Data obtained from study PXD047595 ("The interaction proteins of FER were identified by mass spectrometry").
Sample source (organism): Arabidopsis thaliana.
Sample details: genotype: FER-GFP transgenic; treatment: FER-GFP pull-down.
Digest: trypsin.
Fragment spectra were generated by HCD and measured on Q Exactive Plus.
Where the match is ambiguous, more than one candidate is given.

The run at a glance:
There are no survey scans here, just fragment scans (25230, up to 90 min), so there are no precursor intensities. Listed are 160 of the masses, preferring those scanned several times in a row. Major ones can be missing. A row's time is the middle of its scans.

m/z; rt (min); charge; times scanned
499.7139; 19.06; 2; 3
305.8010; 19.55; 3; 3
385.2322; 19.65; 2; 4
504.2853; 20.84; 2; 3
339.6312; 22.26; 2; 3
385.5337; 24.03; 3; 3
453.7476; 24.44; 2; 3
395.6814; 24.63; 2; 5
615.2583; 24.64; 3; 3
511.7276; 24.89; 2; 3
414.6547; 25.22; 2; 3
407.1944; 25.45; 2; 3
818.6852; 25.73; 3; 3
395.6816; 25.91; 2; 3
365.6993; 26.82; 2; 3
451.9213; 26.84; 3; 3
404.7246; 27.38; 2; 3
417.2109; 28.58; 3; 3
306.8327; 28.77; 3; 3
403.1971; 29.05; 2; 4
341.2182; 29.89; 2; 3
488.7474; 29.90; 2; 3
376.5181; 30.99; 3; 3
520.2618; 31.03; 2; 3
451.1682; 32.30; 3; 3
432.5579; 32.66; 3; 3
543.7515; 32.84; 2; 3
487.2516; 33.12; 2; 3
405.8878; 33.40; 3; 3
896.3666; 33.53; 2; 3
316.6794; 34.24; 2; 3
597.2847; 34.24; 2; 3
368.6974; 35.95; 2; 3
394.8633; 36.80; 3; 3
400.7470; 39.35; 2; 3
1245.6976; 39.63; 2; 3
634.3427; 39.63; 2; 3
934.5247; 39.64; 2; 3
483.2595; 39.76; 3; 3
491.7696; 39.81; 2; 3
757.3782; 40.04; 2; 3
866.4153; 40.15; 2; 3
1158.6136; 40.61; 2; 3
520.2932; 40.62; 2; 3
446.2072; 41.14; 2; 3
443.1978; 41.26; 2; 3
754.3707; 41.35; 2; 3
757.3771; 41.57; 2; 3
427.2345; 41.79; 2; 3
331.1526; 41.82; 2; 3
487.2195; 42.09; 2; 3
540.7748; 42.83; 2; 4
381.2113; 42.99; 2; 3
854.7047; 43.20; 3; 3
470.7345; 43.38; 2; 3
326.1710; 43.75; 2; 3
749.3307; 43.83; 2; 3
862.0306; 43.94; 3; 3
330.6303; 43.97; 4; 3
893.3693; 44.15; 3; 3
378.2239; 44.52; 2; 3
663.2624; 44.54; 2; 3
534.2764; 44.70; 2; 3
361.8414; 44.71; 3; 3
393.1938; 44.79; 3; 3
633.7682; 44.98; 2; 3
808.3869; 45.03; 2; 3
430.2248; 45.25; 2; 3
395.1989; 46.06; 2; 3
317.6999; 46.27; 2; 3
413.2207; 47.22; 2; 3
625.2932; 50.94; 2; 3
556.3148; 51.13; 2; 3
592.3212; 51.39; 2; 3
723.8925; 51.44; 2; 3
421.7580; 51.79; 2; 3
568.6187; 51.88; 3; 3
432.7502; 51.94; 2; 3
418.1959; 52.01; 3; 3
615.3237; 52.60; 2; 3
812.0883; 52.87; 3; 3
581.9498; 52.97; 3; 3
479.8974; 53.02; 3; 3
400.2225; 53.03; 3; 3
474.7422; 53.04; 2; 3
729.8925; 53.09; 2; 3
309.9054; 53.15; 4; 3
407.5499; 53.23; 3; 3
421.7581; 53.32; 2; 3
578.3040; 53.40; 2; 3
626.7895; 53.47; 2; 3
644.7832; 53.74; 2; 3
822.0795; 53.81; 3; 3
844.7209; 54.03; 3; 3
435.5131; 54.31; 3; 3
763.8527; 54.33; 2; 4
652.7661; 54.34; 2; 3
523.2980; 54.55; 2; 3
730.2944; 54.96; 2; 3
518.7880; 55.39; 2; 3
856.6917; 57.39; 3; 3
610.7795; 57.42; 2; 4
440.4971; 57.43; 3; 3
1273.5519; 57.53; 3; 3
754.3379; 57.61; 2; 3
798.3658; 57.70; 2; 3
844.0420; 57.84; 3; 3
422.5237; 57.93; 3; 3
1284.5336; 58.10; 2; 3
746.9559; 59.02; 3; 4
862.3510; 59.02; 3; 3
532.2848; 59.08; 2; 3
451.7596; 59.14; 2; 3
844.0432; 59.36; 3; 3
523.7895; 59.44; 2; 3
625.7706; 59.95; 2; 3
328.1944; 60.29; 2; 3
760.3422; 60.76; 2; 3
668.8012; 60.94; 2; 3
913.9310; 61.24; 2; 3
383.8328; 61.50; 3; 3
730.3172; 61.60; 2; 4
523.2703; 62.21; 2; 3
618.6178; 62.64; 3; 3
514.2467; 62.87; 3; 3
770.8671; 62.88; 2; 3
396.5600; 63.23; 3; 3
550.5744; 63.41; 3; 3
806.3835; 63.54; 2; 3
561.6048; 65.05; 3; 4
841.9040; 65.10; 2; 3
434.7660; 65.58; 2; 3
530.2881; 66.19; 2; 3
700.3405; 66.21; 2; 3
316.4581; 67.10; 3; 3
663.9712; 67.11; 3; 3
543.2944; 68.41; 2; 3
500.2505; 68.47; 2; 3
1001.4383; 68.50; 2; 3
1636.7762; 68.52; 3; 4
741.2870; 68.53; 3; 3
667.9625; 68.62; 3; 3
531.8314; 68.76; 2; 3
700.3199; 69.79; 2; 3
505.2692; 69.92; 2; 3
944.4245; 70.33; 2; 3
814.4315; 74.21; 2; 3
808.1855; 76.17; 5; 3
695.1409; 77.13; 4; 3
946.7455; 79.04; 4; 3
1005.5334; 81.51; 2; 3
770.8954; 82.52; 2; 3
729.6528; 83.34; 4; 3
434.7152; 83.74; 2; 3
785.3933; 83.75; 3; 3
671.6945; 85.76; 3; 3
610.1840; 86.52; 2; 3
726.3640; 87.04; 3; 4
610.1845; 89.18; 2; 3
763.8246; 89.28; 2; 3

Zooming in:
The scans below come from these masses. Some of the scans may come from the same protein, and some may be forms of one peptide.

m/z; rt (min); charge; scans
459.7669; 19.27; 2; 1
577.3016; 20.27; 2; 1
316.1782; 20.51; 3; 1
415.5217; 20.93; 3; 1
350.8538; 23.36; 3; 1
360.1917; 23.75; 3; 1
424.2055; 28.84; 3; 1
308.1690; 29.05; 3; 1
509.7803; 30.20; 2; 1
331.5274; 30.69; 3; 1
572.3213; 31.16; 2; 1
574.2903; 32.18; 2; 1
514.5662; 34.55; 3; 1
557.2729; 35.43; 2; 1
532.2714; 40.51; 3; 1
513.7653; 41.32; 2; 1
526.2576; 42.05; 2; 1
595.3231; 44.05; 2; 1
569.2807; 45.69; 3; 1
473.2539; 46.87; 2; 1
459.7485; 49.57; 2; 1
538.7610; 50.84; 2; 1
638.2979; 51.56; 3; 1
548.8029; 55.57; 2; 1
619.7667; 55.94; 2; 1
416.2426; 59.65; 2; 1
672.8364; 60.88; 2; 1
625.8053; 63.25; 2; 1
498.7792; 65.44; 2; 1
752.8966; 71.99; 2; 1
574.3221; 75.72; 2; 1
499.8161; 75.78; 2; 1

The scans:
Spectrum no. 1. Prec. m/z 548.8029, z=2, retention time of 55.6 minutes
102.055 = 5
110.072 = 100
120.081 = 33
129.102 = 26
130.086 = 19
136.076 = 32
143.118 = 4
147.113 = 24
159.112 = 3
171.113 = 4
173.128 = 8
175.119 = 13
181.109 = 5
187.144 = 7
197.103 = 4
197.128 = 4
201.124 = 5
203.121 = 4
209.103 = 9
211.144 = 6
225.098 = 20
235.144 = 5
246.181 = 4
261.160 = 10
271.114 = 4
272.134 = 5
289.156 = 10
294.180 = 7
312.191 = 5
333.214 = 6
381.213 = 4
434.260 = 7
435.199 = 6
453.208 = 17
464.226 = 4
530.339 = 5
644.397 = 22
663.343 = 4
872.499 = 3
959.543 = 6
Assigned peaks: 110.072 immonium H, 129.102 y1-H2O, 147.113 y1, 644.397 y6, 225.098 b2, 130.086 y1-NH3, 453.208 b4, 173.128 int. SL-CO, 434.260 y4, 294.180 int. PLT-H2O, 333.214 y3, 959.543 y9, 435.199 b4-H2O, 211.144 int. PL, 201.124 int. SL, 312.191 int. PLT, 246.181 y2, 197.103 a2, 663.343 b6
Sequence: HSLDPLTSVK [confident, 99%]

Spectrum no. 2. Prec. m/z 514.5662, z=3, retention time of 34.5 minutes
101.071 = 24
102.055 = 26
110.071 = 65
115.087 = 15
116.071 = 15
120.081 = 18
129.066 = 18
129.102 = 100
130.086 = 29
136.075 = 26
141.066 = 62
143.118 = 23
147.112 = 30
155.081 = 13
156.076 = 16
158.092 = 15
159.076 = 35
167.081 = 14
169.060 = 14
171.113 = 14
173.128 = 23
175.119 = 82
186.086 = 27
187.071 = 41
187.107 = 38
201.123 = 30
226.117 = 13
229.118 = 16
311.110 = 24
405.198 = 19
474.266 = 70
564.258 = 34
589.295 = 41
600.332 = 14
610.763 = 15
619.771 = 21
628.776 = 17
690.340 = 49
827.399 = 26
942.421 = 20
Assigned peaks: none made
Sequence: no peptide assigned

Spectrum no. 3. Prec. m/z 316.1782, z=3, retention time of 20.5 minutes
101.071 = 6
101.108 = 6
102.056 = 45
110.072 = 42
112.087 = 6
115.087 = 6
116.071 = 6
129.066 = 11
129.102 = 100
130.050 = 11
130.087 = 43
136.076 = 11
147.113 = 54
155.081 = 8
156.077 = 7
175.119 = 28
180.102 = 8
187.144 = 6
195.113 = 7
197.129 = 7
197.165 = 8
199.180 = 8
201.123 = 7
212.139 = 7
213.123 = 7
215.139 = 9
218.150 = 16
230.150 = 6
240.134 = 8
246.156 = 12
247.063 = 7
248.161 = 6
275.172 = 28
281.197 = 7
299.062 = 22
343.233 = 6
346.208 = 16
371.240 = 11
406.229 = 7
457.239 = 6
Assigned peaks: 129.102 y1-H2O, 147.113 y1, 102.056 immonium E, 130.087 y1-NH3, 275.172 y3, 346.208 y4, 218.150 y2, 212.139 b2-H2O, 201.123 y2-NH3, 213.123 b2-NH3, 457.239 y5-H2O, 101.108 a1, 343.233 b3, 230.150 b2
Sequence: KTLEEAGAK [confident, 99%]

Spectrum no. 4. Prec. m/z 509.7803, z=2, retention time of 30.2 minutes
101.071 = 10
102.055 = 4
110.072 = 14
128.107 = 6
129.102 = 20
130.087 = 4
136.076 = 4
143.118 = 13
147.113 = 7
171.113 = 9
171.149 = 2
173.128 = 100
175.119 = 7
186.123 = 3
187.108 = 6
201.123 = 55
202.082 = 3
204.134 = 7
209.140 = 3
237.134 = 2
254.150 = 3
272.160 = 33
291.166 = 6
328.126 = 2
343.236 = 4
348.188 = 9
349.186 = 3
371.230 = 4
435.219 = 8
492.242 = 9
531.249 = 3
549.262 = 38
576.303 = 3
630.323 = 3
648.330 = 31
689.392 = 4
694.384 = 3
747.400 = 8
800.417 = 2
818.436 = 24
Assigned peaks: 173.128 a2, 201.123 b2, 549.262 y7, 272.160 b3, 648.330 y8, 818.436 y10, 129.102 y1-H2O, 143.118 int. VA-CO, 492.242 y6, 348.188 y4, 171.113 int. VA, 435.219 y5, 747.400 y9, 204.134 y2, 147.113 y1, 187.108 y2-NH3, 291.166 y3, 371.230 b4, 343.236 a4, 130.087 y1-NH3, 531.249 y7-H2O, 202.082 int. GGS, 630.323 y8-H2O, 254.150 b3-H2O, 186.123 y2-H2O
Sequence: TVAVVGGSGSGK [confident, 99%]

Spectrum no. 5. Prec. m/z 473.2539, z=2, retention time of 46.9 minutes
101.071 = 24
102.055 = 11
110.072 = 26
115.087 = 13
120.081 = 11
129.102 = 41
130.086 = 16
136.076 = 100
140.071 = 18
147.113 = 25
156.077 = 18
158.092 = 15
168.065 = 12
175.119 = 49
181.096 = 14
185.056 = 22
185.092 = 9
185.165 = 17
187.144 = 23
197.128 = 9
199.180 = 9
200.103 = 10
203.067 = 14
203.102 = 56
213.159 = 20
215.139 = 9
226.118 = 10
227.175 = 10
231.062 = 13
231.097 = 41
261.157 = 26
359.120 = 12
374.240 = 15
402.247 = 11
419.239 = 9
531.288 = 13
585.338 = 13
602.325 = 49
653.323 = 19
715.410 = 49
Assigned peaks: 203.102 a2, 602.325 y5, 715.410 y6, 175.119 y1, 231.097 b2, 158.092 y1-NH3, 531.288 y4, 102.055 immonium E, 402.247 y3
Sequence: TEIAENLR [confident, 99%]

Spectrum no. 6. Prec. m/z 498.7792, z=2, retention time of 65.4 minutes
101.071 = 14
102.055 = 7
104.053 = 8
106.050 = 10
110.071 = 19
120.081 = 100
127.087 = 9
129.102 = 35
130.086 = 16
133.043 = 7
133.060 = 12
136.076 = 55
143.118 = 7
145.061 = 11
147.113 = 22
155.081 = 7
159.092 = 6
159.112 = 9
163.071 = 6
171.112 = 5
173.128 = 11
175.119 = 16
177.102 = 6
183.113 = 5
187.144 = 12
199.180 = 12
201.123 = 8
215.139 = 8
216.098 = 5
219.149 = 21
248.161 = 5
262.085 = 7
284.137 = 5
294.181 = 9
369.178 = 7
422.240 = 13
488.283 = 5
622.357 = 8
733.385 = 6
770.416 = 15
Assigned peaks: 120.081 immonium F, 129.102 y1-H2O, 147.113 y1, 219.149 a2, 130.086 y1-NH3, 101.071 immonium Q, 422.240 y4, 294.181 y2, 622.357 y6, 733.385 y7-NH3
Sequence: VFQTVGAFK [confident, 99%]

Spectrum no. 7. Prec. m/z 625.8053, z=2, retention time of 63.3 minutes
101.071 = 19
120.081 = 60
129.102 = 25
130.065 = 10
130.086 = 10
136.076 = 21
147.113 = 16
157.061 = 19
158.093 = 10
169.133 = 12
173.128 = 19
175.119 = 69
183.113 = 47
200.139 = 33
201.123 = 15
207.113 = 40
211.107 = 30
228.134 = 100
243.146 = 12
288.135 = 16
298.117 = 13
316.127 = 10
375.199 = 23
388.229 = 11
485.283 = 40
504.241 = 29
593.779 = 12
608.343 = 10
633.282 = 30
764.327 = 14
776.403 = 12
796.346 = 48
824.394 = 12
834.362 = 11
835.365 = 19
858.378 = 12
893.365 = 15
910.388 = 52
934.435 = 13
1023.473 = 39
Assigned peaks: 228.134 b2, 175.119 y1, 910.388 y7, 796.346 y6, 1023.473 y8, 200.139 a2, 633.282 y5, 211.107 b2-NH3, 504.241 y4, 375.199 y3, 136.076 immonium Y, 893.365 y7-NH3, 158.093 y1-NH3
Sequence: LNLNYEEAER [confident, 99%]

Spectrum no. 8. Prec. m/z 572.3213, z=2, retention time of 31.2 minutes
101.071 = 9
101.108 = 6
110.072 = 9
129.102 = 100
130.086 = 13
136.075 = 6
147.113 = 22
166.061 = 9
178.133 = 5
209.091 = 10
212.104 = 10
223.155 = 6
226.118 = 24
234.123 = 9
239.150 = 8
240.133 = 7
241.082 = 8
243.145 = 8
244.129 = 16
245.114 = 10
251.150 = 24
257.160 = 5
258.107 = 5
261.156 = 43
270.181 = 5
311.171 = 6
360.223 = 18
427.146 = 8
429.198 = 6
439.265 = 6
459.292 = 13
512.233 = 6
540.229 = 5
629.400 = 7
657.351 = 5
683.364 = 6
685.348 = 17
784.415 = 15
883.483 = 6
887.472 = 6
Assigned peaks: 129.102 y1-H2O, 261.156 y2, 147.113 y1, 360.223 y3, 685.348 b6, 244.129 y2-NH3, 784.415 b7, 130.086 y1-NH3, 459.292 y4, 101.071 immonium Q, 239.150 b2-H2O, 243.145 y2-H2O, 240.133 b2-NH3, 629.400 y6, 887.472 y8, 883.483 b8, 429.198 int. EEGI, 101.108 a1, 270.181 int. GIV, 657.351 a6, 257.160 b2
Sequence: KQEEGIVVNK [confident, 99%]

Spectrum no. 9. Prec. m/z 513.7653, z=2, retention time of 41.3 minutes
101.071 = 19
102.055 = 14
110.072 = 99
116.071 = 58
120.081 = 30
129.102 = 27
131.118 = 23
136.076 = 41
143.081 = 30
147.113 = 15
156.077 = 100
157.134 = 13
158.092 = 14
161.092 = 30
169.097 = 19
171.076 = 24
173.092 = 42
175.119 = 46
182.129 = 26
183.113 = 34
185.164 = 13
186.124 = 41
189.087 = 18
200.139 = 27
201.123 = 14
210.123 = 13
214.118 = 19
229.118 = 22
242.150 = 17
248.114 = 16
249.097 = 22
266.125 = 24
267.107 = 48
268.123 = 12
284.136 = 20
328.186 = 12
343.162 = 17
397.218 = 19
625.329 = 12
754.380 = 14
Assigned peaks: 156.077 y1, 110.072 immonium H, 267.107 y2-NH3, 161.092 a2, 266.125 y2-H2O, 171.076 b2-H2O, 284.136 y2, 397.218 y3, 101.071 immonium Q, 189.087 b2, 343.162 int. NVE, 102.055 immonium E, 625.329 y5, 328.186 int. VEV
Sequence: STNVEVIQH [confident, 99%]

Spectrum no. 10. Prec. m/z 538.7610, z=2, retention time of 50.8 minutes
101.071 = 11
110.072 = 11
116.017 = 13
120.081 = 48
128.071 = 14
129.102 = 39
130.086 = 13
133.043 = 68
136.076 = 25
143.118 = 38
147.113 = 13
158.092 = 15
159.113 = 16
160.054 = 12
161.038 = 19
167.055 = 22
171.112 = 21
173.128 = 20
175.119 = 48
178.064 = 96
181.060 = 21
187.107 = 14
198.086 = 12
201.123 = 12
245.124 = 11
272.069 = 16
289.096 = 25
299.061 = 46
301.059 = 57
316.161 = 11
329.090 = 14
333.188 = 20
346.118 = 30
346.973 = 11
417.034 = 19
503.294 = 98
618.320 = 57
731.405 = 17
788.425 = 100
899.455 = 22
Assigned peaks: 788.425 y8, 503.294 y5, 133.043 a1, 618.320 y6, 175.119 y1, 143.118 int. GL-CO, 346.118 b3, 289.096 b2, 899.455 y9-NH3, 171.112 int. GL, 333.188 y3, 731.405 y7, 272.069 b2-NH3, 158.092 y1-NH3, 329.090 b3-NH3, 245.124 y2-NH3, 101.071 immonium Q, 316.161 y3-NH3
Sequence: C(cam)QGLDGLASR [confident, 99%]

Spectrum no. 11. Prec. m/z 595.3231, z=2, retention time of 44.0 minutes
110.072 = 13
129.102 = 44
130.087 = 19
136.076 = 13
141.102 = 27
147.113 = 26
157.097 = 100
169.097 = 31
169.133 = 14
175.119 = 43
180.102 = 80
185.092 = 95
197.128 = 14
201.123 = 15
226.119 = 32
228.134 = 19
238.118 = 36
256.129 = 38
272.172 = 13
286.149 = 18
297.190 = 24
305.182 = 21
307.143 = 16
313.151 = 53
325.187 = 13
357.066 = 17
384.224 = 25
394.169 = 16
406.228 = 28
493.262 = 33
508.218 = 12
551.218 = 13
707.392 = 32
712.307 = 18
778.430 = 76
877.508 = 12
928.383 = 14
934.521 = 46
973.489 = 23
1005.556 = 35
Assigned peaks: 157.097 a2, 185.092 b2, 778.430 y8, 313.151 b4, 934.521 y10, 129.102 y1-H2O, 256.129 b3, 238.118 b3-H2O, 1005.556 y11, 493.262 y5, 226.119 int. PAG, 707.392 y7, 169.097 int. PA, 406.228 y4, 141.102 int. PA-CO, 147.113 y1, 305.182 y3, 228.134 a3, 130.087 y1-NH3, 325.187 int. PAGV
Sequence: SPAGVAITSTGTK [confident, 99%]

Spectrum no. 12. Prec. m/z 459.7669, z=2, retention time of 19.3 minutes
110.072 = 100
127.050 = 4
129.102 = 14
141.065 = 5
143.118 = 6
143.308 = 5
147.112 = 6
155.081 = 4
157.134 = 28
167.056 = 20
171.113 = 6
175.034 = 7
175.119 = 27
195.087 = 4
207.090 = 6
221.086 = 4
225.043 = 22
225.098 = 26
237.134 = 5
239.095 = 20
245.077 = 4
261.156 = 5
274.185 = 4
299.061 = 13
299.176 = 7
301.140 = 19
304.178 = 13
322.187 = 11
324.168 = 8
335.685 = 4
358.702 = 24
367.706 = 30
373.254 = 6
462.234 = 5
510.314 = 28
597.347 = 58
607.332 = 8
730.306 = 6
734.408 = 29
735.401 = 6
Assigned peaks: 110.072 immonium H, 597.347 y5, 367.706 y6^2+, 734.408 y6, 510.314 y4, 157.134 a2, 175.119 y1, 225.098 int. HS, 358.702 y6-H2O^2+, 304.178 b3-H2O, 322.187 b3, 324.168 int. SHV, 299.176 y5^2+, 373.254 y3, 207.090 int. HS-H2O, 237.134 int. HV, 274.185 y2
Sequence: AIHSHVVR [confident, 99%]

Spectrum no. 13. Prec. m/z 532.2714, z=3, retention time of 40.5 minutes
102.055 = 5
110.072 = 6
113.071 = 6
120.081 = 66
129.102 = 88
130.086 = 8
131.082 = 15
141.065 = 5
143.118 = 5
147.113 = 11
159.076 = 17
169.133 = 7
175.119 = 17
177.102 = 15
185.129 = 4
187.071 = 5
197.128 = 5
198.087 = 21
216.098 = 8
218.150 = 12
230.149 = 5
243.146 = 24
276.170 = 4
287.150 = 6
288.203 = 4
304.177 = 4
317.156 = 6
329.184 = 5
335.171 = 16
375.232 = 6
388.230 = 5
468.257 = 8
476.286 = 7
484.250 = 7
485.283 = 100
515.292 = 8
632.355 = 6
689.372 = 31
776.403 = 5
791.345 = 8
Assigned peaks: 129.102 y1-H2O, 120.081 immonium F, 218.150 y2, 147.113 y1, 130.086 y1-NH3, 791.345 y7, 102.055 immonium E, 329.184 y3-H2O, 276.170 b2
Sequence: FKEGITKDEAEEAK [fairly confident, 90%]

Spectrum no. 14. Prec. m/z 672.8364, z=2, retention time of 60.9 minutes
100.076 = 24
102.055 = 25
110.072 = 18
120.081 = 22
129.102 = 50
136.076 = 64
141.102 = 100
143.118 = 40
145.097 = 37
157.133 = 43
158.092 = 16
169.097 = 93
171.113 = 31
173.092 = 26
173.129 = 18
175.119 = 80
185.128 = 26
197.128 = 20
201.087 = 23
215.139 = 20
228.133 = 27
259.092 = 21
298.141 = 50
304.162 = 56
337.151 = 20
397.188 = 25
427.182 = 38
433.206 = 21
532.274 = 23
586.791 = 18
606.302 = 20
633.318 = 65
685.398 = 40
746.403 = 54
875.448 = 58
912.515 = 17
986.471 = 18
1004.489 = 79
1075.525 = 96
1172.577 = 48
Assigned peaks: 141.102 int. PA-CO, 1075.525 y9, 169.097 int. PA, 175.119 y1, 1004.489 y8, 633.318 y5, 875.448 y7, 304.162 y2, 746.403 y6, 298.141 int. PAE, 1172.577 y10, 427.182 int. PAEE, 145.097 a2, 173.092 b2, 102.055 immonium E, 201.087 int. AE, 532.274 y4, 259.092 int. EE, 433.206 y3, 197.128 int. LT-H2O, 215.139 int. LT, 986.471 y8-H2O, 586.791 y10^2+, 158.092 y1-NH3
Sequence: ATPAEELTVEER [confident, 99%]

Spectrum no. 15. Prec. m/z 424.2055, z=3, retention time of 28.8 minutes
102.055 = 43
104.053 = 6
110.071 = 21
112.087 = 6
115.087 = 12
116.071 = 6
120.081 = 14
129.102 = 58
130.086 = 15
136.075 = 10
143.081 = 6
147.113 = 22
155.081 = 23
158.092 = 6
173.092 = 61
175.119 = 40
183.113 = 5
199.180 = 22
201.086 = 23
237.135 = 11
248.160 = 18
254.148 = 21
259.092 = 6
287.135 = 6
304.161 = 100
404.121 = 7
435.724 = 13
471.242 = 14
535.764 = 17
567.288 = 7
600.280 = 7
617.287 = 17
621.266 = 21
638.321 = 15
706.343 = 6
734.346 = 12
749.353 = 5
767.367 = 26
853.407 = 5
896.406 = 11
Assigned peaks: 304.161 y2, 173.092 a2, 102.055 immonium E, 175.119 y1, 201.086 b2, 535.764 y9^2+, 617.287 y5, 471.242 y8^2+, 435.724 y7^2+, 734.346 b7-NH3, 567.288 int. PRPTD, 600.280 y10^2+, 158.092 y1-NH3, 112.087 immonium R-NH3, 259.092 int. EE, 287.135 y2-NH3, 853.407 y7-NH3
Sequence: AEEAPRPTDER [confident, 99%]

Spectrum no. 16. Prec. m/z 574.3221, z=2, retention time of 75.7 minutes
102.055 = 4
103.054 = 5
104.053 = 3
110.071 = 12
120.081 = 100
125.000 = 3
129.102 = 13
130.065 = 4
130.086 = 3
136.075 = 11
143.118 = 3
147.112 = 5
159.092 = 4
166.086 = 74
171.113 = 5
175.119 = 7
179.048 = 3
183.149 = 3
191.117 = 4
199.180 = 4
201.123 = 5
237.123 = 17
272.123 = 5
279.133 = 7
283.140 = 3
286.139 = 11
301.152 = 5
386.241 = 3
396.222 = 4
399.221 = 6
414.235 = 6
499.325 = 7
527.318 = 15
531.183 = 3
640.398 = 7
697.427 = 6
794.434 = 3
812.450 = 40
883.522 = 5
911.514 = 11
Assigned peaks: 120.081 immonium F, 166.086 y1, 812.450 b8, 237.123 y2, 527.318 b5, 911.514 b9, 286.139 int. GDL, 499.325 a5, 640.398 b6, 414.235 b4, 399.221 int. GDLL, 697.427 b7, 883.522 a9, 272.123 int. GDV, 171.113 int. LG, 301.152 b3, 396.222 b4-H2O, 794.434 b8-H2O, 386.241 a4, 143.118 int. LG-CO, 283.140 b3-H2O
Sequence: KGDLLLGDVAF [confident, 99%]

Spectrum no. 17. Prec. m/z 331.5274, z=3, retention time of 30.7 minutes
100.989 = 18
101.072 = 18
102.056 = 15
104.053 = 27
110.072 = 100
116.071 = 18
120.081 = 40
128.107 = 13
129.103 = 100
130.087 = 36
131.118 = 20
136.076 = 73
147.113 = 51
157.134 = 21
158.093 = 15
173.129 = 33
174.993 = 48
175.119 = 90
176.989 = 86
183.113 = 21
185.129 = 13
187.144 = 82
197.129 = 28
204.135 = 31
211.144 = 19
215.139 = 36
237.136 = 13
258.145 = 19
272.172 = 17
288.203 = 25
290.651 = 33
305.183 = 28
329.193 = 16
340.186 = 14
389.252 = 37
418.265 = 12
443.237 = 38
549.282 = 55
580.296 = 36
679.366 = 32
Assigned peaks: 110.072 immonium H, 175.119 y1, 443.237 y4, 580.296 y5, 173.129 a2, 290.651 y5^2+, 679.366 y6, 183.113 b2-H2O, 272.172 y2, 329.193 y3, 158.093 y1-NH3, 340.186 y6^2+
Sequence: VTIVHNGPR [fairly confident, 95%]

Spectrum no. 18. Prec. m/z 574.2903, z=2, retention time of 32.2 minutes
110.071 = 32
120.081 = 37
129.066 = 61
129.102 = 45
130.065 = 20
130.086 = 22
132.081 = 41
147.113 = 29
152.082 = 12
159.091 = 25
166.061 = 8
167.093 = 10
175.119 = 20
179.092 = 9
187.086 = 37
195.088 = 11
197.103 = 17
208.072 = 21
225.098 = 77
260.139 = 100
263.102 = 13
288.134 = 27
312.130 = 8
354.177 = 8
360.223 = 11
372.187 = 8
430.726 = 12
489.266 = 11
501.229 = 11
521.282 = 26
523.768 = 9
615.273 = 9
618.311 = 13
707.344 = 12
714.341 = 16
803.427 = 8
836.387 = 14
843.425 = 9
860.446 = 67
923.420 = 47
Assigned peaks: 260.139 a2, 860.446 y8, 129.102 y1-H2O, 147.113 y1, 288.134 b2, 159.091 immonium W, 130.086 y1-NH3, 618.311 y5, 430.726 y8^2+, 489.266 y4, 501.229 int. KEEN, 360.223 y3, 523.768 y9^2+, 843.425 y8-NH3, 372.187 int. GGKE, 803.427 y7
Sequence: TWGGKEENVK [confident, 99%]
Likely also present: SHSEADQFAR/2 at m/z 574.26, with 175.119 y1, 225.098 b2, 312.130 b3, 521.282 y4, 707.344 y6, 836.387 y7, 923.420 y8

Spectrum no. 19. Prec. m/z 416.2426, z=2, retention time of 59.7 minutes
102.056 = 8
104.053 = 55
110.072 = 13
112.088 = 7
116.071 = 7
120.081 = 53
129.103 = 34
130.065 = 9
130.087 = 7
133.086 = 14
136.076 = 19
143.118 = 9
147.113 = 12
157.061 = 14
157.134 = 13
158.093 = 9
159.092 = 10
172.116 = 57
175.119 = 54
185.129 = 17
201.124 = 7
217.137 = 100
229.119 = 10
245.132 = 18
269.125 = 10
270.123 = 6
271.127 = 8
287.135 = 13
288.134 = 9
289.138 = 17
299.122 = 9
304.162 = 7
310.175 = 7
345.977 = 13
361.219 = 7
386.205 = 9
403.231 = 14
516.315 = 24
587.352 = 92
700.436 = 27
Assigned peaks: 217.137 a2, 587.352 y5, 104.053 immonium M, 175.119 y1, 700.436 y6, 516.315 y4, 245.132 b2, 185.129 int. LA, 157.134 int. LA-CO, 229.119 int. DI, 158.093 y1-NH3, 112.088 immonium R-NH3, 201.124 int. DI-CO
Sequence: MLADILR [leaning, 75%]; none of these [doubtful, 25%]

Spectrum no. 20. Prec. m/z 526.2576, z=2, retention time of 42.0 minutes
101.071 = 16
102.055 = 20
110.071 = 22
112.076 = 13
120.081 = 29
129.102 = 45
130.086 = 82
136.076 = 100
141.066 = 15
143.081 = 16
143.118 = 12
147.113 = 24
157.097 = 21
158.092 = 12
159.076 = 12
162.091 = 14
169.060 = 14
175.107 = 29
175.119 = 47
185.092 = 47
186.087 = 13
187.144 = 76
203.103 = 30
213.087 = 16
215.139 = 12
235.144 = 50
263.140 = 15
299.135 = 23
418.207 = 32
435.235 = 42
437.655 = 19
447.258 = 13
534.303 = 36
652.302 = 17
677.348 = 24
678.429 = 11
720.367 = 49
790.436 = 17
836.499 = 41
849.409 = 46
Assigned peaks: 136.076 immonium Y, 720.367 y6, 175.119 y1, 185.092 b2-H2O, 849.409 y7, 435.235 y3, 534.303 y4, 418.207 y3-NH3, 203.103 b2, 175.107 a2, 102.055 immonium E, 158.092 y1-NH3
Sequence: TTEGEVPYR [confident, 99%]

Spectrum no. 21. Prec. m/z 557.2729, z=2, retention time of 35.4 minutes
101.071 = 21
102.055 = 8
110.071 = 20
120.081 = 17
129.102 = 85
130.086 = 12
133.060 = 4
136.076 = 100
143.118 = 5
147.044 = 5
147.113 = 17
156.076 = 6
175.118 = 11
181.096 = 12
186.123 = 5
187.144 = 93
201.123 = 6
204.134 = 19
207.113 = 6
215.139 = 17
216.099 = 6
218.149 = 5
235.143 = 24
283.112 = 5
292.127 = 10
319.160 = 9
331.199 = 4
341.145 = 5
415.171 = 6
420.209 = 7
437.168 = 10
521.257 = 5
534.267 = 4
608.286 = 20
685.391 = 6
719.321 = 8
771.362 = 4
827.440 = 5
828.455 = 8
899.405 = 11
Assigned peaks: 136.076 immonium Y, 187.144 a2, 129.102 y1-H2O, 101.071 immonium Q, 608.286 y6, 204.134 y2, 215.139 b2, 147.113 y1, 130.086 y1-NH3, 899.405 y8, 292.127 int. YQ, 319.160 y3, 719.321 y7-NH3, 420.209 y4, 216.099 int. QS, 521.257 y5, 186.123 y2-H2O
Sequence: TLYQSTTDGK [confident, 99%]

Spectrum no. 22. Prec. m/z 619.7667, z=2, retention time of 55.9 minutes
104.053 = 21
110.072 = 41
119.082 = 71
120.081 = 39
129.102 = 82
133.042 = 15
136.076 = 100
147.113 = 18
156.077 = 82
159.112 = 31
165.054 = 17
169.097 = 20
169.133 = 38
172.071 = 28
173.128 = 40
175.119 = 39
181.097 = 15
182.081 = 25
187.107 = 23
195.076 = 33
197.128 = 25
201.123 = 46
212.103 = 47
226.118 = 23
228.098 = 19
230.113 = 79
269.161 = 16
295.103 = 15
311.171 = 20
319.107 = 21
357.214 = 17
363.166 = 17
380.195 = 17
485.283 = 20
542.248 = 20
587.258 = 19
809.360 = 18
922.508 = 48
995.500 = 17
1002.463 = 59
Assigned peaks: 136.076 immonium Y, 156.077 y1, 230.113 b2, 212.103 b2-H2O, 110.072 immonium H, 319.107 int. SC(cam)A, 587.258 y5, 269.161 y2, 133.042 immonium C(cam)
Sequence: TQYC(cam)VSC(cam)AIH [tentative, 60%]; none of these [tentative, 40%]

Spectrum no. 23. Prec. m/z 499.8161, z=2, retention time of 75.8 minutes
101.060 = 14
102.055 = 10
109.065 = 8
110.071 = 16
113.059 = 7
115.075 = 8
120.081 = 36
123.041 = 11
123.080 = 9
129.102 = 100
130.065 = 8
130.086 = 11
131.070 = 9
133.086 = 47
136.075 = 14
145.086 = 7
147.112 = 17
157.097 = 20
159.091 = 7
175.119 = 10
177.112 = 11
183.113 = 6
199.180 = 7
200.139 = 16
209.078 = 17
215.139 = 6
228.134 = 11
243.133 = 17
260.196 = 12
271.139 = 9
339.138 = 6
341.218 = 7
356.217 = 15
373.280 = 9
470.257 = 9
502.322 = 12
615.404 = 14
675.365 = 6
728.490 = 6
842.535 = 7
Assigned peaks: 129.102 a2, 157.097 b2, 147.112 y1, 356.217 int. LIE, 615.404 y5, 260.196 y2, 502.322 y4, 130.086 y1-NH3, 102.055 immonium E, 470.257 int. NLIE, 271.139 b3, 373.280 y3, 341.218 int. NLI, 842.535 y7, 728.490 y6
Sequence: GVNLIELLK [confident, 99%]

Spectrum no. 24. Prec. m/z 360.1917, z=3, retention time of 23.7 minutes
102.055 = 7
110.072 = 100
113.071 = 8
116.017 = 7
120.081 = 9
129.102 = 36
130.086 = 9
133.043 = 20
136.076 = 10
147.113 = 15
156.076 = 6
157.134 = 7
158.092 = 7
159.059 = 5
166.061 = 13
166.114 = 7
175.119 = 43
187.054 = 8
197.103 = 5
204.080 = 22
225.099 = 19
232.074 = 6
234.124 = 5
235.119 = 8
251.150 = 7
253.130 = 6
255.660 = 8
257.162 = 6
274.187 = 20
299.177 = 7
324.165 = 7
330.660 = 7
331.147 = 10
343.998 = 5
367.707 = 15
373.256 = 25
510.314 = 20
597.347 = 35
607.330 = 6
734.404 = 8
Against scan 12, the neutral mass is about 160.03 Da heavier. Recurring here: scan 12's y1, y2, y3, y4, y5, y5^2+, y6 and y6^2+.
Assigned peaks: 110.072 immonium H, 175.119 y1, 597.347 y5, 373.256 y3, 204.080 a2, 510.314 y4, 274.187 y2, 133.043 a1, 225.099 int. HS, 367.707 y6^2+, 255.660 y4^2+, 734.404 y6, 251.150 int. IH, 158.092 y1-NH3, 324.165 int. SHV, 299.177 y5^2+, 232.074 b2, 257.162 y2-NH3, 197.103 int. HS-CO
Sequence: C(cam)AIHSHVVR [confident, 99%]

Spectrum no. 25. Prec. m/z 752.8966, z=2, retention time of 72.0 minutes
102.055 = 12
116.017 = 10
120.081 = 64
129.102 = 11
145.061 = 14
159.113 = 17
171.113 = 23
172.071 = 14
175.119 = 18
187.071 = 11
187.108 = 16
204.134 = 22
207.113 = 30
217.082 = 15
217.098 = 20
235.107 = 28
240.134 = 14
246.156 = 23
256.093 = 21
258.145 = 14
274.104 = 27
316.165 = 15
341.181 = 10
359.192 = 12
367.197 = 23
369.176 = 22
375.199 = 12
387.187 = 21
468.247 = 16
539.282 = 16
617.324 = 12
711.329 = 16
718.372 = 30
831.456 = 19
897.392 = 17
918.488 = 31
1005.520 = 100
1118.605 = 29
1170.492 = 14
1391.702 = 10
Assigned peaks: 1005.520 y9, 918.488 y8, 718.372 y6, 1118.605 y10, 274.104 int. GSE, 171.113 b2, 246.156 y2, 369.176 b4-H2O, 256.093 int. GSE-H2O, 387.187 b4, 831.456 y7, 175.119 y1, 217.082 int. SE, 258.145 b3, 240.134 b3-H2O, 145.061 int. GS, 102.055 immonium E, 617.324 y5, 375.199 y3, 359.192 a4, 1391.702 y13
Sequence: IGSEISSLTLEEAR [confident, 99%]
Likely also present: FSVSGEGEGDATYGK/2 at m/z 752.33, with 204.134 y2, 235.107 b2, 367.197 y3, 468.247 y4, 539.282 y5, 711.329 y7, 897.392 y9, 1170.492 y12

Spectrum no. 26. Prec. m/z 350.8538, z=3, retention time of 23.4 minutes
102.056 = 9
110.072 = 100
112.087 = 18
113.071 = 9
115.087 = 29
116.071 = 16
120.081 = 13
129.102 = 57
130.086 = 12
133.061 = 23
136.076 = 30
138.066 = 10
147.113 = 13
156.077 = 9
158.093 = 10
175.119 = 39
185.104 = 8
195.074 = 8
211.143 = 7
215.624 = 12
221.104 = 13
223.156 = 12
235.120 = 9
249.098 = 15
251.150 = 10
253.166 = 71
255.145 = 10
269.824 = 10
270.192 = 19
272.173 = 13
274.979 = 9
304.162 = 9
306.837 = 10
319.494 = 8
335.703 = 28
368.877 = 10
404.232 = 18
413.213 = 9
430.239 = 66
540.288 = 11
Assigned peaks: 110.072 immonium H, 175.119 y1, 335.703 y5^2+, 112.087 immonium R-NH3, 404.232 y6^2+, 272.173 y2, 540.288 y4-NH3, 269.824 y6^3+, 158.093 y1-NH3, 255.145 y2-NH3, 102.056 immonium E
Sequence: DQHIERPR [fairly confident, 95%]

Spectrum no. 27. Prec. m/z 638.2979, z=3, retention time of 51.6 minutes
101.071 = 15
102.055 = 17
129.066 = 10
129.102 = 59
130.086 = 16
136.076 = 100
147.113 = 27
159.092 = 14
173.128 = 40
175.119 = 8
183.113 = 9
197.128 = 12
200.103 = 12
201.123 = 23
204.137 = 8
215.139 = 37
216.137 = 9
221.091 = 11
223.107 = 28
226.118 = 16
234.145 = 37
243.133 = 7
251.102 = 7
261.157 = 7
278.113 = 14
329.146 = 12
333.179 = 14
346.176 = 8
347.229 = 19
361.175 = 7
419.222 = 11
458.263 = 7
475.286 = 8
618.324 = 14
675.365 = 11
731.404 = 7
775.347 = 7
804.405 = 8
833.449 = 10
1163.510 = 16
Assigned peaks: 136.076 immonium Y, 129.102 y1-H2O, 173.128 a2, 234.145 y2, 223.107 int. SY-CO, 147.113 y1, 201.123 b2, 347.229 y3, 102.055 immonium E, 1163.510 y10, 130.086 y1-NH3, 101.071 immonium Q, 329.146 int. AEQ, 221.091 int. YG, 675.365 y6, 183.113 b2-H2O, 216.137 y2-H2O, 475.286 y4, 804.405 y7, 346.176 b3-H2O, 775.347 y14^2+, 251.102 int. SY, 458.263 y4-NH3
Sequence: ISYGSNKDDEEAEQLSK [confident, 99%]

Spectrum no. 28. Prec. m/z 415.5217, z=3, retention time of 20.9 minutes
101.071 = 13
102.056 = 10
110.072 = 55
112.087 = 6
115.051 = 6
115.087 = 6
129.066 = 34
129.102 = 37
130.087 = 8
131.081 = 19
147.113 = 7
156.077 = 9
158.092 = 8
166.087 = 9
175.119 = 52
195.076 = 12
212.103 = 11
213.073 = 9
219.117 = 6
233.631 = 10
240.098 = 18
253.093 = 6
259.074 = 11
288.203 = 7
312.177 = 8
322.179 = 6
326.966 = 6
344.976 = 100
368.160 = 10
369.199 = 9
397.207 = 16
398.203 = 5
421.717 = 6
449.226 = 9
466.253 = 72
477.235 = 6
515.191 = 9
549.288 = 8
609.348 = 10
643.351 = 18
Assigned peaks: 466.253 y4, 110.072 immonium H, 175.119 y1, 240.098 b2-H2O, 101.071 immonium Q, 368.160 b3-H2O, 233.631 y4^2+, 102.056 a1, 515.191 b4-H2O, 369.199 y3, 449.226 y4-NH3, 549.288 y5-CH4SO, 158.092 y1-NH3, 312.177 y2, 112.087 immonium R-NH3
Sequence: EQQM(ox)VM(ox)PGHR [fairly confident, 90%]

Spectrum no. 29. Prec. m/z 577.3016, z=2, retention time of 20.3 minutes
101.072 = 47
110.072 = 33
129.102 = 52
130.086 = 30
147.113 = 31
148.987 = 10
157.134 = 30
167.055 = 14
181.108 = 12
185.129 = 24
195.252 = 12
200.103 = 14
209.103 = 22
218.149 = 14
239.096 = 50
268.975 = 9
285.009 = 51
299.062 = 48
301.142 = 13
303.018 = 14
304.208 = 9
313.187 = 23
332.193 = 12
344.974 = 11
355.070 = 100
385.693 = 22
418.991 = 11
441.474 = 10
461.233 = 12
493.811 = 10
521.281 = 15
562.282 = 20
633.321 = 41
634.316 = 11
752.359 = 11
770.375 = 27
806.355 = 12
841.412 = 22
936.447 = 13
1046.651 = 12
Assigned peaks: 129.102 y1-H2O, 101.072 immonium Q, 633.321 y6, 110.072 immonium H, 147.113 y1, 130.086 y1-NH3, 157.134 a2, 770.375 y7, 185.129 b2, 313.187 b3, 841.412 y8, 209.103 int. AH, 385.693 y7^2+, 562.282 y5, 521.281 b5, 218.149 y2, 200.103 int. AQ, 936.447 b9, 332.193 y3, 461.233 y4, 181.108 int. AH-CO, 752.359 y7-H2O
Sequence: LAQAHATENAK [confident, 99%]

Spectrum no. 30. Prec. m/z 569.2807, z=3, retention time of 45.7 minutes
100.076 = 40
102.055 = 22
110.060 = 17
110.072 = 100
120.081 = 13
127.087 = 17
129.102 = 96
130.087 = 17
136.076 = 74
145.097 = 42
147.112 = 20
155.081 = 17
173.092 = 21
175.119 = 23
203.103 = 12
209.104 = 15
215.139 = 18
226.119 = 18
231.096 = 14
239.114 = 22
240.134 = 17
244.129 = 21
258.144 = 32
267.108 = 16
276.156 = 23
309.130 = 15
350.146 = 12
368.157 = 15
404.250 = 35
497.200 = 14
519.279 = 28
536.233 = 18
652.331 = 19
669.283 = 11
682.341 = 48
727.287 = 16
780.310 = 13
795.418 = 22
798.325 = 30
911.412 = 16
Assigned peaks: 110.072 immonium H, 129.102 y1-H2O, 136.076 immonium Y, 682.341 y5, 145.097 a2, 404.250 y3, 258.144 y2-H2O, 798.325 b7, 519.279 y4, 276.156 y2, 239.114 int. TH, 795.418 y6, 102.055 immonium E, 173.092 b2, 244.129 int. DK, 147.112 y1, 652.331 y10^2+, 536.233 int. YDKE, 130.087 y1-NH3, 155.081 b2-H2O, 267.108 int. HE, 911.412 b8, 368.157 int. ETH, 231.096 int. TE, 497.200 int. ETHE, 780.310 b7-H2O, 203.103 int. TE-CO, 350.146 int. ETH-H2O, 669.283 b6
Sequence: ATETHEELLYDKEK [confident, 99%]

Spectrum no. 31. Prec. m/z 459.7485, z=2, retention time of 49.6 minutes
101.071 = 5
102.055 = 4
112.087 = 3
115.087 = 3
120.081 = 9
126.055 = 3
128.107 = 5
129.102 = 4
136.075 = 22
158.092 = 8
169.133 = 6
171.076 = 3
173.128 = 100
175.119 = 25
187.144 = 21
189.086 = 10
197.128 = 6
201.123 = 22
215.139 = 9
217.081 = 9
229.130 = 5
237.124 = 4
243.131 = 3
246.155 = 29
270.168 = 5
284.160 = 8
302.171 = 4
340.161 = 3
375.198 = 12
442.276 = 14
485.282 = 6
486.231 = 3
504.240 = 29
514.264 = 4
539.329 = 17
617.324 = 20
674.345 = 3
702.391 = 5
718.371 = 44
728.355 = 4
Compared with scan 25, the neutral mass is about 586.30 Da lighter. The peaks in common include scan 25's y1, y2, y3, y5 and y6.
Assigned peaks: 173.128 a2, 718.371 y6, 246.155 y2, 504.240 y4, 175.119 y1, 201.123 b2, 187.144 int. LT-CO, 617.324 y5, 375.198 y3, 215.139 int. LT, 284.160 b3-H2O, 158.092 y1-NH3, 197.128 int. LT-H2O, 229.130 y2-NH3, 302.171 b3, 102.055 immonium E, 486.231 y4-H2O, 243.131 int. LE, 112.087 immonium R-NH3
Sequence: SLTLEEAR [confident, 99%]

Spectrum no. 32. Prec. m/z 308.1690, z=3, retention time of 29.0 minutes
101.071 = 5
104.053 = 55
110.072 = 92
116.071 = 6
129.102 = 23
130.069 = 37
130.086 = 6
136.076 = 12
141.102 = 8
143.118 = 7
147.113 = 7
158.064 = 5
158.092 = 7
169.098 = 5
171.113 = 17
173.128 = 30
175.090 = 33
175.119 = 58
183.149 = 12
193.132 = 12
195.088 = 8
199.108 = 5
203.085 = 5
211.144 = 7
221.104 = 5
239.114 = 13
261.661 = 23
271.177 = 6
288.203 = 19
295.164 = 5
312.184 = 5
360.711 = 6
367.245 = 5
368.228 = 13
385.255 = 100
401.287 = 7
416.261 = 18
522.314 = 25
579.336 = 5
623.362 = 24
Assigned peaks: 385.255 y3, 110.072 immonium H, 175.119 y1, 104.053 immonium M, 175.090 a2, 522.314 y4, 623.362 y5, 261.661 y4^2+, 288.203 y2, 171.113 int. PT-CO, 239.114 int. TH, 368.228 y3-NH3, 193.132 y3^2+, 183.149 int. PI-CO, 141.102 int. AP-CO, 158.092 y1-NH3, 211.144 int. PI, 360.711 y6^2+, 271.177 y2-NH3, 312.184 y5^2+, 203.085 b2, 367.245 y3-H2O, 169.098 int. AP, 199.108 int. PT, 221.104 int. TH-H2O
Sequence: MAPTHPIR [confident, 99%]

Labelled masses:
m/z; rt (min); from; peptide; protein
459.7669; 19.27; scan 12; AIHSHVVR; RPS26A (or a close relative)
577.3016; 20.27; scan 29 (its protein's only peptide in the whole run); LAQAHATENAK; GAMMACA3 (rests on one peptide)
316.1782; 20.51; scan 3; KTLEEAGAK; RPL12A (or a close relative)
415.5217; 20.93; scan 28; EQQM(ox)VM(ox)PGHR; Translocon Sec61/SecY plug domain-containing protein (A0A654EF34)
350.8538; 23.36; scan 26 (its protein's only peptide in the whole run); DQHIERPR; RH52 (rests on one peptide)
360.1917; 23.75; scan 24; C(cam)AIHSHVVR; RPS26A (or a close relative)
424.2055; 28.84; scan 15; AEEAPRPTDER; SOUL-1
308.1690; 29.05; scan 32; MAPTHPIR; GRF6
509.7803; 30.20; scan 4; TVAVVGGSGSGK; ABCB19
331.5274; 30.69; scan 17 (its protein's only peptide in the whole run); VTIVHNGPR; hypothetical protein (A0A7G2EQ42) (rests on one peptide)
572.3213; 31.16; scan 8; KQEEGIVVNK; LFNR1
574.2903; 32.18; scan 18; TWGGKEENVK; FBA1 (or a close relative)
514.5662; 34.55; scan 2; no label; -
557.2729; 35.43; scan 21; TLYQSTTDGK; FBA1
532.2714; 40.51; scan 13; FKEGITKDEAEEAK; RPL12A (or a close relative)
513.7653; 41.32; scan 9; STNVEVIQH; RPN2A
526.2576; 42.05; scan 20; TTEGEVPYR; LFNR1
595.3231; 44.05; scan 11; SPAGVAITSTGTK; VDAC1
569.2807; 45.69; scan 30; ATETHEELLYDKEK; At1g79010 (or a close relative)
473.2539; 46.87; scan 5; TEIAENLR; At1g79010 (or a close relative)
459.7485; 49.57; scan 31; SLTLEEAR; RPL12A (or a close relative)
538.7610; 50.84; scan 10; C(cam)QGLDGLASR; FBA1 (or a close relative)
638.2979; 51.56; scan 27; ISYGSNKDDEEAEQLSK; At1g79010
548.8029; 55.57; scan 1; HSLDPLTSVK; VDAC1
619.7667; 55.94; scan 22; TQYC(cam)VSC(cam)AIH (uncertain); RPS26A (or a close relative), if the peptide is right
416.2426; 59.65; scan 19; MLADILR (uncertain); At5g51830, if the peptide is right
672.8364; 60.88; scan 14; ATPAEELTVEER; GRF6
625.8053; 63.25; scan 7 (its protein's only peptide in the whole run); LNLNYEEAER; TIF3E1 (rests on one peptide)
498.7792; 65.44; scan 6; VFQTVGAFK; RPL9
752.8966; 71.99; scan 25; IGSEISSLTLEEAR; RPL12A (or a close relative)
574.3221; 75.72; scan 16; KGDLLLGDVAF; VDAC1
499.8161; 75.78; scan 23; GVNLIELLK; OMT1

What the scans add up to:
- Scans 1, 11 and 16: 3 peptides of Mitochondrial outer membrane protein porin 1 (VDAC1, Q9SRH5). These scans cover residues 35-58 and 219-228 of its 276 residues.
- Scans 3, 13, 25 and 31: 4 peptides of Large ribosomal subunit protein bL12cz (RPL12A, P36210). These scans cover residues 69-82 and 165-187 of its 191 residues. Each could also come from a close relative.
- Scans 5, 27 and 30: 3 peptides of NADH dehydrogenase [ubiquinone] iron-sulfur protein 8-A, mitochondrial (At1g79010, Q42599). These scans cover residues 38-54, 186-199 and 209-216 of its 222 residues. 2 of the peptides could also come from a close relative.
- Scans 8 and 20: 2 peptides of Ferredoxin--NADP reductase, leaf isozyme 1, chloroplastic (LFNR1, Q9FKW6). These scans cover residues 68-77 and 109-117 of its 360 residues.
- Scans 10, 18 and 21: 3 peptides of Fructose-bisphosphate aldolase 1, chloroplastic (FBA1, Q9SJU4). These scans cover residues 122-131, 164-173 and 349-358 of its 399 residues. 2 of the peptides could also come from a close relative.
- Scans 12 and 24: 2 peptides of Small ribosomal subunit protein eS26y (RPS26A, P49206). These scans cover residues 77-85 of its 131 residues. Each could also come from a close relative. Scan 22 may belong here too.
- Scans 14 and 32: 2 peptides of 14-3-3-like protein G-BOX factor 14 lambda (GRF6, P48349). These scans cover residues 37-48 and 169-176 of its 248 residues.